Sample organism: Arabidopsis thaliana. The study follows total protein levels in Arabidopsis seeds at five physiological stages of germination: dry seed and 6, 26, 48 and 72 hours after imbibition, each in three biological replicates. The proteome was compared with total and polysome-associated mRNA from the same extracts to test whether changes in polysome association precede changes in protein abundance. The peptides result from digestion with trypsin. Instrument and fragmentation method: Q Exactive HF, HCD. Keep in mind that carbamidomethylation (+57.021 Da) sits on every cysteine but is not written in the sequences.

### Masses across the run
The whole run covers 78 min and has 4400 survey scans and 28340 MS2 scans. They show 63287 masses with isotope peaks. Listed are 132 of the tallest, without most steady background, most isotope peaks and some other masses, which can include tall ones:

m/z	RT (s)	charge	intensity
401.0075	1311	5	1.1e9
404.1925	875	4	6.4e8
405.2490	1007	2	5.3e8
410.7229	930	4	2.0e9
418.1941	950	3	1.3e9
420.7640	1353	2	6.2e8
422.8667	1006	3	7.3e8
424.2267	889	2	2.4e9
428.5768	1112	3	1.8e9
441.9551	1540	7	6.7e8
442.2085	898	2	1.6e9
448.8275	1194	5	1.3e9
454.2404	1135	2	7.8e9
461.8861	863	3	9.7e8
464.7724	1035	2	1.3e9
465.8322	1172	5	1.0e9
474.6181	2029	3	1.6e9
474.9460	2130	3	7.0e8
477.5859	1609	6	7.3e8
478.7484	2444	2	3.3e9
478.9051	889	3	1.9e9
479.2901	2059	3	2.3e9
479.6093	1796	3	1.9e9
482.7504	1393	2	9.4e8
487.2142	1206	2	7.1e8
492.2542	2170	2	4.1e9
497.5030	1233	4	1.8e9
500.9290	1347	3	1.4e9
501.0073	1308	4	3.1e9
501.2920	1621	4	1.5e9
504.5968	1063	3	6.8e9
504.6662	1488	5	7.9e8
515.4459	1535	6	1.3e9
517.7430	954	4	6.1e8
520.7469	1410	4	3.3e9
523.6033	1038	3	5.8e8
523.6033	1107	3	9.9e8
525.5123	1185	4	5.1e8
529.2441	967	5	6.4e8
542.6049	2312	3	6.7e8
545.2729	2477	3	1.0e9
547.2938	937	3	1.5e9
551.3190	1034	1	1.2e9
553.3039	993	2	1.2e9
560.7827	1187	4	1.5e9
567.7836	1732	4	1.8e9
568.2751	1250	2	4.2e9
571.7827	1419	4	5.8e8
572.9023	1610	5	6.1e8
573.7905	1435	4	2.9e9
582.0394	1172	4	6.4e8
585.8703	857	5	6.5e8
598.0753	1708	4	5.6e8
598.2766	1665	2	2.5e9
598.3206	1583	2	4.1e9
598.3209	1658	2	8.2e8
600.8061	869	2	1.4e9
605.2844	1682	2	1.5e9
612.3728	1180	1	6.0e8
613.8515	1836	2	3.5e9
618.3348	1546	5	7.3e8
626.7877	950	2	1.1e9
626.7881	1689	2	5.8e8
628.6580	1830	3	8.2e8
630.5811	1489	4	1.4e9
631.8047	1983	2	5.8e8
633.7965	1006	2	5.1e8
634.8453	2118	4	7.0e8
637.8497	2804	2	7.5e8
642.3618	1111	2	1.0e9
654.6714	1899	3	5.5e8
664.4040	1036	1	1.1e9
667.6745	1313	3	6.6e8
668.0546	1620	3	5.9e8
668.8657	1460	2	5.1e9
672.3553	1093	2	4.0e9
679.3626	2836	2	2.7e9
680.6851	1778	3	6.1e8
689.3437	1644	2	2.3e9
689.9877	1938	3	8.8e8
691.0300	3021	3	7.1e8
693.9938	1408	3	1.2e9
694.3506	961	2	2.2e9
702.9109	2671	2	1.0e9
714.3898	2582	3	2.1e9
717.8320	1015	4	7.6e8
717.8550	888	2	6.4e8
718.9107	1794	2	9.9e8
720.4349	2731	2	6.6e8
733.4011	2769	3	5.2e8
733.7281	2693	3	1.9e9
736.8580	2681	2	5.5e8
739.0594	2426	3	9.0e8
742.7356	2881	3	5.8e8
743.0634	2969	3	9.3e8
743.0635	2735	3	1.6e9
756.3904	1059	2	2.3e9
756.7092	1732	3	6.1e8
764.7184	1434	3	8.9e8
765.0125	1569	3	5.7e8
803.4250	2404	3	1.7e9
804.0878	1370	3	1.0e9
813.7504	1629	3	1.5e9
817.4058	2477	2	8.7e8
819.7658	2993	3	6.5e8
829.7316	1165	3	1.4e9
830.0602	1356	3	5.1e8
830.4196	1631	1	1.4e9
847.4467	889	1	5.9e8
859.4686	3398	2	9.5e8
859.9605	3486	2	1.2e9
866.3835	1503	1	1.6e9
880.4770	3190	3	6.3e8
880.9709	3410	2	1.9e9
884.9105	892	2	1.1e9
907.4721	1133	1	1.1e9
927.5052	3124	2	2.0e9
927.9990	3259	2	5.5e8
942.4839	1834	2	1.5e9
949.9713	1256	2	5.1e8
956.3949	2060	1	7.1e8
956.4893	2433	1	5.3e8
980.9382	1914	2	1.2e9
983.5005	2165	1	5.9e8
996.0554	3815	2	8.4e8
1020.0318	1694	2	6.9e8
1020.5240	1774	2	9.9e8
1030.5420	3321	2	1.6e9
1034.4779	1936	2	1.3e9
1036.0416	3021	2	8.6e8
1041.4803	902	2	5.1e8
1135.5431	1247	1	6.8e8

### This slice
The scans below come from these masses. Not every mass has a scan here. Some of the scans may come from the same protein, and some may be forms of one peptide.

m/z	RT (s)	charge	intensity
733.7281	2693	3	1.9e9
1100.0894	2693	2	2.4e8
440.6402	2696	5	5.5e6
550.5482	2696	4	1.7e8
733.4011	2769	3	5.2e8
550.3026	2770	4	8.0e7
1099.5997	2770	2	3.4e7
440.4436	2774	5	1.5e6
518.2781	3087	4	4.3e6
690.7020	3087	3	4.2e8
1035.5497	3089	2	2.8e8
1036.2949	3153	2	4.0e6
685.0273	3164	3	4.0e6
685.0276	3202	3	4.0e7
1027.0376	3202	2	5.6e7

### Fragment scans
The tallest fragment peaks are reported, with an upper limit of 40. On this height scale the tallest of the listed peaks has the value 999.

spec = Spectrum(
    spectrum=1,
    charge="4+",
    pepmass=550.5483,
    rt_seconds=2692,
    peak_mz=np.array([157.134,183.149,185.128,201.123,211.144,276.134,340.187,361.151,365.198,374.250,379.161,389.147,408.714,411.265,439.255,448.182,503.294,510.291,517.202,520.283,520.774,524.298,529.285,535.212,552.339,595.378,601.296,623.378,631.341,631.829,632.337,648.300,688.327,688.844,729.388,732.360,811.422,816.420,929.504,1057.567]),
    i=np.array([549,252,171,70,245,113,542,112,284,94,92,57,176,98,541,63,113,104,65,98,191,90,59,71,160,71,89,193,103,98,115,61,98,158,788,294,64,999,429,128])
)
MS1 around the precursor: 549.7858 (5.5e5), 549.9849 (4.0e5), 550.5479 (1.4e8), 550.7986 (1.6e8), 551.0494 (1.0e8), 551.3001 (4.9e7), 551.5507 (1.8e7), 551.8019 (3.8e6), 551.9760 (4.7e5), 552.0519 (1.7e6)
Call: ALPLEVISN[+0.9840]GFQISPEEARK (good, 95%)
From: 12S seed storage protein CRC (CRC, Q96318)
What each peak is: a2 at 157.134, int(LP-CO) at 183.149, b2 at 185.128, int(IS) at 201.123, int(LP) at 211.144, int(FQ) at 276.134, int(PLE) at 340.187, y6^2+ at 365.198, y3 at 374.250, y7^2+ at 408.714, int(PLEV) at 439.255, int(N[+0.9840]GFQ) at 448.182, y4 at 503.294, y9-H2O^2+ at 520.283, y9-NH3^2+ at 520.774, y9^2+ at 529.285, int(PLEVI) at 552.339, a6 at 595.378, b6 at 623.378, y5 at 632.337, y12^2+ at 688.844, y6 at 729.388, y13^2+ at 732.360, y7 at 816.420, y8 at 929.504, y9 at 1057.567

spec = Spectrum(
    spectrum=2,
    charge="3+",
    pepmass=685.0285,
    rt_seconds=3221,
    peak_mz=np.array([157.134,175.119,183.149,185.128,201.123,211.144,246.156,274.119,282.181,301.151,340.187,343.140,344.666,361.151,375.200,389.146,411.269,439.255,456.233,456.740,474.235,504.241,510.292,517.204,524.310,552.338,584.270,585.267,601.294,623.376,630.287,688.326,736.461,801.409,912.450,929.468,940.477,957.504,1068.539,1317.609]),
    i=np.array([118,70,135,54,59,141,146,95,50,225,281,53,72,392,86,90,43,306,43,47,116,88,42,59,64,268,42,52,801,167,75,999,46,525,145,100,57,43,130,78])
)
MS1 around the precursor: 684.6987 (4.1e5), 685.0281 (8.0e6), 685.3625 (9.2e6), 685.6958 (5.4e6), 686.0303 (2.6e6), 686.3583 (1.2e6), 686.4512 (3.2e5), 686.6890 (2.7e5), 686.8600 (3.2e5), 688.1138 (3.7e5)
Call: ALPLEVISN[-17.0265]GFQISPEEAR (fair, 70%)
From: 12S seed storage protein CRC (CRC, Q96318), if the peptide is right
What each peak is: a2 at 157.134, y1 at 175.119, int(LP-CO) at 183.149, b2 at 185.128, int(IS) at 201.123, int(LP) at 211.144, y2 at 246.156, b3 at 282.181, y5^2+ at 301.151, int(PLE) at 340.187, y6^2+ at 344.666, y3 at 375.200, int(SN[-17.0265]GF) at 389.146, int(PLEV) at 439.255, y8-H2O^2+ at 456.233, y4 at 504.241, b5 at 524.310, int(PLEVI) at 552.338, y5-NH3 at 584.270, y5 at 601.294, b6 at 623.376, y6 at 688.326, b7 at 736.461, y7 at 801.409, y8-NH3 at 912.450, y8 at 929.468, y12 at 1317.609

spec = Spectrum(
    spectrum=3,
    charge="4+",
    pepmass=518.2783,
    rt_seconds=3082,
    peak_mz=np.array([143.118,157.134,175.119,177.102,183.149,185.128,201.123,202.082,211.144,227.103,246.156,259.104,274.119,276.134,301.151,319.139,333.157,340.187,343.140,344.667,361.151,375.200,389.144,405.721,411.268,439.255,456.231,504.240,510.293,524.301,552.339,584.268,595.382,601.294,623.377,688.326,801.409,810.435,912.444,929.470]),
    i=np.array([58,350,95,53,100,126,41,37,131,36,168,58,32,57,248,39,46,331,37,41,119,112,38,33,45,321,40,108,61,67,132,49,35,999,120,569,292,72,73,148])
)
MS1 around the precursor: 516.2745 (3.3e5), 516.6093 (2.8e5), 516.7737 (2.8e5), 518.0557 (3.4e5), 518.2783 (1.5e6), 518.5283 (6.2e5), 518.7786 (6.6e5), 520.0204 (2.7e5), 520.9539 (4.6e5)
Call: ALPLEVISNGFQISPEEAR (firm, 98%)
From: 12S seed storage protein CRC (CRC, Q96318)
What each peak is: a2 at 157.134, y1 at 175.119, int(LP-CO) at 183.149, b2 at 185.128, int(IS) at 201.123, int(SN) at 202.082, int(LP) at 211.144, int(PE) at 227.103, y2 at 246.156, int(SNG) at 259.104, int(FQ) at 276.134, y5^2+ at 301.151, int(NGF) at 319.139, int(GFQ) at 333.157, int(PLE) at 340.187, y6^2+ at 344.667, y3 at 375.200, int(PLEV) at 439.255, y8-H2O^2+ at 456.231, y4 at 504.240, int(PLEVI) at 552.339, y5-NH3 at 584.268, a6 at 595.382, y5 at 601.294, b6 at 623.377, y6 at 688.326, y7 at 801.409, y8-NH3 at 912.444, y8 at 929.470

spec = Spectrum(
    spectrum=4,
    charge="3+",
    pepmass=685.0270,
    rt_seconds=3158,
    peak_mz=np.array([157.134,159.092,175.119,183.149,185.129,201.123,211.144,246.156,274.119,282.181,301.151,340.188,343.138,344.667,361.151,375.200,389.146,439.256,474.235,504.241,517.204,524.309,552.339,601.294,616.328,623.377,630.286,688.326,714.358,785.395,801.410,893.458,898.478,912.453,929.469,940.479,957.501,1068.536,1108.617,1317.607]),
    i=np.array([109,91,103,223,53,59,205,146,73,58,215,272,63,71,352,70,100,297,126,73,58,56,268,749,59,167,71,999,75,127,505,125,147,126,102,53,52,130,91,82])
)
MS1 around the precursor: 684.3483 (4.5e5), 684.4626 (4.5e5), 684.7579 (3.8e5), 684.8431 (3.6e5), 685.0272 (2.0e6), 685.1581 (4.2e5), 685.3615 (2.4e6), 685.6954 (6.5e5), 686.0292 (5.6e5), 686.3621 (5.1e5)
Relative to scan 3, the neutral mass is about 17.02 Da lighter. Shared peaks include that scan's y3, y4, y5, y5^2+, y6, y6^2+, y7 and y8.
Call: ALPLEVISN[-17.0265]GFQISPEEAR (fair, 65%)
From: 12S seed storage protein CRC (CRC, Q96318), if the peptide is right
What each peak is: a2 at 157.134, y1 at 175.119, int(LP-CO) at 183.149, b2 at 185.129, int(IS) at 201.123, int(LP) at 211.144, y2 at 246.156, b3 at 282.181, y5^2+ at 301.151, int(PLE) at 340.188, y6^2+ at 344.667, y3 at 375.200, int(SN[-17.0265]GF) at 389.146, int(PLEV) at 439.256, y4 at 504.241, b5 at 524.309, int(PLEVI) at 552.339, y5 at 601.294, b6 at 623.377, y6 at 688.326, y7 at 801.410, y8 at 929.469, y12 at 1317.607

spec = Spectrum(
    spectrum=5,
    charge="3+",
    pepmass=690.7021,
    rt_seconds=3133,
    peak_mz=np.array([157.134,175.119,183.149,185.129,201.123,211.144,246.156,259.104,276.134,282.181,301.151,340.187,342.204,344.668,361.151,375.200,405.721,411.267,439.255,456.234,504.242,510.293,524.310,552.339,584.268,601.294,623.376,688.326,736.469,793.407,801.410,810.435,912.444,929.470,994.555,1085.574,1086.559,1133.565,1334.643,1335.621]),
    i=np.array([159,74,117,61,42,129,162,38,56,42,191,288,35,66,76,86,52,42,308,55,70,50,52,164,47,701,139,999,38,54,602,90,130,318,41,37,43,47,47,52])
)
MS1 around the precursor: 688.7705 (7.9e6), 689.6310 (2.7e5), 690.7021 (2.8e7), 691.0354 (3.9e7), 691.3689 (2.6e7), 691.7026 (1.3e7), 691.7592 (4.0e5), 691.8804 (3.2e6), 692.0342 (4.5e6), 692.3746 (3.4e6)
Same neutral mass as scan 3, at another charge. Shared peaks include that scan's y3, y4, y5, y5^2+, y6, y6^2+, y7 and y8.
Call: ALPLEVISNGFQISPEEAR (firm, 99%)
From: 12S seed storage protein CRC (CRC, Q96318)
What each peak is: a2 at 157.134, y1 at 175.119, int(LP-CO) at 183.149, b2 at 185.129, int(IS) at 201.123, int(LP) at 211.144, y2 at 246.156, int(SNG) at 259.104, int(FQ) at 276.134, b3 at 282.181, y5^2+ at 301.151, int(PLE) at 340.187, int(LEV) at 342.204, y6^2+ at 344.668, y3 at 375.200, int(PLEV) at 439.255, y8-H2O^2+ at 456.234, y4 at 504.242, b5 at 524.310, int(PLEVI) at 552.339, y5-NH3 at 584.268, y5 at 601.294, b6 at 623.376, y6 at 688.326, y7 at 801.410, y8-NH3 at 912.444, y8 at 929.470, b10 at 994.555, y10 at 1133.565, y12 at 1334.643

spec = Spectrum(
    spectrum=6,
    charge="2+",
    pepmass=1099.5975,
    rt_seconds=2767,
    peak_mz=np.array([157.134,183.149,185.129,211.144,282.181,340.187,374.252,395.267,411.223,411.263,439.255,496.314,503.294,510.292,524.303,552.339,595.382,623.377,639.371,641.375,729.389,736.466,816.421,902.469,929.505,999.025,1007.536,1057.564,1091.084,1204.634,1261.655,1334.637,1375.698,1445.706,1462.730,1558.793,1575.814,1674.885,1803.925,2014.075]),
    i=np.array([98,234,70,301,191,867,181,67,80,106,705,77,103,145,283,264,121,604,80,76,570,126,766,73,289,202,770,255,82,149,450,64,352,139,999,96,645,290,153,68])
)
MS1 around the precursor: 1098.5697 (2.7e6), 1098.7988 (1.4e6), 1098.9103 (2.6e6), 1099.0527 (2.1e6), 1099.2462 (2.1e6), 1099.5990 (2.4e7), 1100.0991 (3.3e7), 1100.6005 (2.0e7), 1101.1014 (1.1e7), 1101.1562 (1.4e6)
Compared with scan 1, this peptide measures about 0.98 Da lighter. The peaks in common include that scan's b2, b6, y3, y4, y6, y7, y8 and y9.
Call: ALPLEVISNGFQISPEEARK (firm, 99%)
From: 12S seed storage protein CRC (CRC, Q96318)
What each peak is: a2 at 157.134, int(LP-CO) at 183.149, b2 at 185.129, int(LP) at 211.144, b3 at 282.181, int(PLE) at 340.187, y3 at 374.252, b4 at 395.267, int(PLEV) at 439.255, a5 at 496.314, y4 at 503.294, b5 at 524.303, int(PLEVI) at 552.339, a6 at 595.382, b6 at 623.377, int(PLEVIS) at 639.371, y6 at 729.389, b7 at 736.466, y7 at 816.421, y16^2+ at 902.469, y8 at 929.505, y18-NH3^2+ at 999.025, y18^2+ at 1007.536, y9 at 1057.564, precursor-NH3^2+ at 1091.084, y10 at 1204.634, y11 at 1261.655, y12 at 1375.698, y13-NH3 at 1445.706, y13 at 1462.730, y14-NH3 at 1558.793, y14 at 1575.814, y15 at 1674.885, y16 at 1803.925, y18 at 2014.075

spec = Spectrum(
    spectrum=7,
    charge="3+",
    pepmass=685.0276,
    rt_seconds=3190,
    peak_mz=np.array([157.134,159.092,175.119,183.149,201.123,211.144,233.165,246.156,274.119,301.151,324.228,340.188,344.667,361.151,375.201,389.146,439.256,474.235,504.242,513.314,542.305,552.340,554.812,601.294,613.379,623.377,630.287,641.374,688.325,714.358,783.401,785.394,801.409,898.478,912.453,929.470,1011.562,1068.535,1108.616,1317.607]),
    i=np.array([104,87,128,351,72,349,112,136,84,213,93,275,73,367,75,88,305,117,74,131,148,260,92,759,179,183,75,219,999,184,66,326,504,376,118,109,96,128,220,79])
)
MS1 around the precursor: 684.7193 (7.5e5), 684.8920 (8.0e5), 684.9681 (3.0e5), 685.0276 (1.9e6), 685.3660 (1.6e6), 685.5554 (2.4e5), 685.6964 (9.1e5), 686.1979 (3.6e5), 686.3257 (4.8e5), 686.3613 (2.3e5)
Against scan 3, this peptide measures about 17.02 Da lighter. The peaks in common include scan 3's y3, y4, y5, y5^2+, y6, y6^2+, y7 and y8.
Call: ALPLEVISN[-17.0265]GFQISPEEAR (fair, 65%)
From: 12S seed storage protein CRC (CRC, Q96318), if the peptide is right
What each peak is: a2 at 157.134, y1 at 175.119, int(LP-CO) at 183.149, int(IS) at 201.123, int(LP) at 211.144, y2 at 246.156, y5^2+ at 301.151, int(LPL) at 324.228, int(PLE) at 340.188, y6^2+ at 344.667, y3 at 375.201, int(SN[-17.0265]GF) at 389.146, int(PLEV) at 439.256, y4 at 504.242, int(PLEVI) at 552.340, y5 at 601.294, b6 at 623.377, y6 at 688.325, y7-H2O at 783.401, y7 at 801.409, y8 at 929.470, y12 at 1317.607

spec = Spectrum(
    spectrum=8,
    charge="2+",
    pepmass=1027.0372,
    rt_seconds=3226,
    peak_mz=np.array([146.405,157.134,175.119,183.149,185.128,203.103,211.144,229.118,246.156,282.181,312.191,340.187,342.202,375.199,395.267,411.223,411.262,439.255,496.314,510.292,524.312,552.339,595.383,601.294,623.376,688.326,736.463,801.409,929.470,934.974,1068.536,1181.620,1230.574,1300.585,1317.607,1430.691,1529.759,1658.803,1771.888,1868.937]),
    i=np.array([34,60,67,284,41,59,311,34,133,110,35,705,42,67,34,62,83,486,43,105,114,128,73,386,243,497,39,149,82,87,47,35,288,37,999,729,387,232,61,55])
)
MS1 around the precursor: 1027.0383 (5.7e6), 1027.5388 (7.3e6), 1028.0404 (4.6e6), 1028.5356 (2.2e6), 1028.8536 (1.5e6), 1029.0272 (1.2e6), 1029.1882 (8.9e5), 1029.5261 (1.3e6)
Relative to scan 3, the neutral mass is about 17.02 Da lighter. The peaks in common include scan 3's b6, y1, y2, y3, y5, y6, y7 and y8.
Call: ALPLEVISN[-17.0265]GFQISPEEAR (fair, 70%)
From: 12S seed storage protein CRC (CRC, Q96318), if the peptide is right
What each peak is: a2 at 157.134, y1 at 175.119, int(LP-CO) at 183.149, b2 at 185.128, int(LP) at 211.144, int(EV) at 229.118, y2 at 246.156, b3 at 282.181, int(PLE) at 340.187, int(LEV) at 342.202, y3 at 375.199, b4 at 395.267, int(PLEV) at 439.255, a5 at 496.314, b5 at 524.312, int(PLEVI) at 552.339, a6 at 595.383, y5 at 601.294, b6 at 623.376, y6 at 688.326, b7 at 736.463, y7 at 801.409, y8 at 929.470, y17^2+ at 934.974, y11 at 1230.574, y12-NH3 at 1300.585, y12 at 1317.607, y13 at 1430.691, y14 at 1529.759, y15 at 1658.803, y16 at 1771.888, y17 at 1868.937

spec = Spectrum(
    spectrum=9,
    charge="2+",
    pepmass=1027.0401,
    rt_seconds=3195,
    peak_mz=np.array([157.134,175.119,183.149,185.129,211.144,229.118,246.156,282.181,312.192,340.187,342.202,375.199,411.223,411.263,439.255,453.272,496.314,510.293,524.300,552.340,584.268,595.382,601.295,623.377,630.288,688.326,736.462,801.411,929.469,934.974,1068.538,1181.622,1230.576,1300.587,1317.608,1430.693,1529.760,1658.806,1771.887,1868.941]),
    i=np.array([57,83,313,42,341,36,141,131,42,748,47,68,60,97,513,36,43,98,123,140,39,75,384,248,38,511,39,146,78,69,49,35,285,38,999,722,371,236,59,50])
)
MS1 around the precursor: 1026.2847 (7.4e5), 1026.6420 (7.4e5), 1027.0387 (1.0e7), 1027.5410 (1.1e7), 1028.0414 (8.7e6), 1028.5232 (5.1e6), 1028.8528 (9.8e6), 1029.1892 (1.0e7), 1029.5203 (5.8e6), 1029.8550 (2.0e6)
Compared with scan 3, the neutral mass is about 17.02 Da lighter. The peaks in common include that scan's b6, y1, y2, y3, y5, y6, y7 and y8.
Call: ALPLEVISN[-17.0265]GFQISPEEAR (fair, 75%)
From: 12S seed storage protein CRC (CRC, Q96318), if the peptide is right
What each peak is: a2 at 157.134, y1 at 175.119, int(LP-CO) at 183.149, b2 at 185.129, int(LP) at 211.144, int(EV) at 229.118, y2 at 246.156, b3 at 282.181, int(PLE) at 340.187, int(LEV) at 342.202, y3 at 375.199, int(PLEV) at 439.255, int(LPLE) at 453.272, int(PLEVI) at 552.340, y5-NH3 at 584.268, a6 at 595.382, y5 at 601.295, b6 at 623.377, y6 at 688.326, b7 at 736.462, y7 at 801.411, y8 at 929.469, y17^2+ at 934.974, y11 at 1230.576, y12-NH3 at 1300.587, y12 at 1317.608, y13 at 1430.693, y14 at 1529.760, y15 at 1658.806, y16 at 1771.887, y17 at 1868.941

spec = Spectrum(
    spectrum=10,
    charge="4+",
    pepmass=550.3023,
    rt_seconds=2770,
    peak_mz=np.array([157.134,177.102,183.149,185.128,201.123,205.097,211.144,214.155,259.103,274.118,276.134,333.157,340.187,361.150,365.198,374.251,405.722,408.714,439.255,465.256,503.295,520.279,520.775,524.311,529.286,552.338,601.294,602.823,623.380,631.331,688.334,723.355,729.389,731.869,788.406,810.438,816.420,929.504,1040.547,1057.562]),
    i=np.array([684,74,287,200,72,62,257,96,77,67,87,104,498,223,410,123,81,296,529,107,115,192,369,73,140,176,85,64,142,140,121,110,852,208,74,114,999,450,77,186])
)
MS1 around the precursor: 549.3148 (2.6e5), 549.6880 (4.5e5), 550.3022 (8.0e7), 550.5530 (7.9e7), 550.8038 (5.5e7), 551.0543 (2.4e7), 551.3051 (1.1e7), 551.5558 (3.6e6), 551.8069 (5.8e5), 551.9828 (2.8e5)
The same neutral mass as scan 6, in a different charge state and at about the same time. Shared peaks include scan 6's b5, b6, y3, y4, y6, y7, y8 and y9.
Call: ALPLEVISNGFQISPEEARK (firm, 99%)
From: 12S seed storage protein CRC (CRC, Q96318)
What each peak is: a2 at 157.134, int(GF-CO) at 177.102, int(LP-CO) at 183.149, b2 at 185.128, int(IS) at 201.123, int(GF) at 205.097, int(LP) at 211.144, int(SNG) at 259.103, int(FQ) at 276.134, int(GFQ) at 333.157, int(PLE) at 340.187, y6^2+ at 365.198, y3 at 374.251, y7^2+ at 408.714, int(PLEV) at 439.255, y8^2+ at 465.256, y4 at 503.295, y9-H2O^2+ at 520.279, y9-NH3^2+ at 520.775, b5 at 524.311, y9^2+ at 529.286, int(PLEVI) at 552.338, y10^2+ at 602.823, b6 at 623.380, y11^2+ at 631.331, y13-NH3^2+ at 723.355, y6 at 729.389, y13^2+ at 731.869, y14^2+ at 788.406, y7 at 816.420, y8 at 929.504, y9-NH3 at 1040.547, y9 at 1057.562

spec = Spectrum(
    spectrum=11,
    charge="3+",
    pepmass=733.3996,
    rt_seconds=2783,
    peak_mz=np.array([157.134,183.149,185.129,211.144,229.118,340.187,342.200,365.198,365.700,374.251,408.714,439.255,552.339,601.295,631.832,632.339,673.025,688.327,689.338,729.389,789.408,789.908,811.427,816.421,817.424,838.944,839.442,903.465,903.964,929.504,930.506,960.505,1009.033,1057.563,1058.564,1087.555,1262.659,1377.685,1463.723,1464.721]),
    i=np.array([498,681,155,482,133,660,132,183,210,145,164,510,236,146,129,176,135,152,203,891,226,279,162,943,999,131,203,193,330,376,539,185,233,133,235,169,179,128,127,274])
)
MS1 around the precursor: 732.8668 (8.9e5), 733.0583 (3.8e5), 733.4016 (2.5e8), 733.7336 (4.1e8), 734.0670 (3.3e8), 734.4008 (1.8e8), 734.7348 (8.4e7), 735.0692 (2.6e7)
Same neutral mass as scan 10, in a different charge state and at about the same time. Shared peaks include scan 10's b2, y3, y6, y6^2+, y7, y7^2+, y8 and y9.
Call: ALPLEVISNGFQISPEEARK (good, 90%)
From: 12S seed storage protein CRC (CRC, Q96318)
What each peak is: a2 at 157.134, b2 at 185.129, int(PLE) at 340.187, int(LEV) at 342.200, y6^2+ at 365.198, y3 at 374.251, y7^2+ at 408.714, int(PLEV) at 439.255, int(PLEVI) at 552.339, y5 at 632.339, y6 at 729.389, y7 at 816.421, y8 at 929.504, y9 at 1057.563

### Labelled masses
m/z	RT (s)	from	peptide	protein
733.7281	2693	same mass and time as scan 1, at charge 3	ALPLEVISN[+0.9840]GFQISPEEARK	CRC
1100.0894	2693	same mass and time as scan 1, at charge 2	ALPLEVISN[+0.9840]GFQISPEEARK	CRC
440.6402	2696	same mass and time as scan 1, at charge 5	ALPLEVISN[+0.9840]GFQISPEEARK	CRC
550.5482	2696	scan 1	ALPLEVISN[+0.9840]GFQISPEEARK	CRC
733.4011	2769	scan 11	ALPLEVISNGFQISPEEARK	CRC
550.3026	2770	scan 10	ALPLEVISNGFQISPEEARK	CRC
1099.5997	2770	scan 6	ALPLEVISNGFQISPEEARK	CRC
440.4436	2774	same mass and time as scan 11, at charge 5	ALPLEVISNGFQISPEEARK	CRC
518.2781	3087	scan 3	ALPLEVISNGFQISPEEAR	CRC
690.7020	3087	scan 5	ALPLEVISNGFQISPEEAR	CRC
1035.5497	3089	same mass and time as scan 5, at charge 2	ALPLEVISNGFQISPEEAR	CRC
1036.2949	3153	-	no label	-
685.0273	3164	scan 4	ALPLEVISN[-17.0265]GFQISPEEAR (uncertain)	CRC, if the peptide is right
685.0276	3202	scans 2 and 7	ALPLEVISN[-17.0265]GFQISPEEAR (uncertain)	CRC, if the peptide is right
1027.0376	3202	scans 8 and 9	ALPLEVISN[-17.0265]GFQISPEEAR (uncertain)	CRC, if the peptide is right

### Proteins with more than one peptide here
- Scans 1, 3, 5, 6, 10 and 11: 2 peptides of 12S seed storage protein CRC (CRC, Q96318). These scans cover residues 477-496 of its 524 residues. Scans 2, 4, 7, 8 and 9 may belong here too.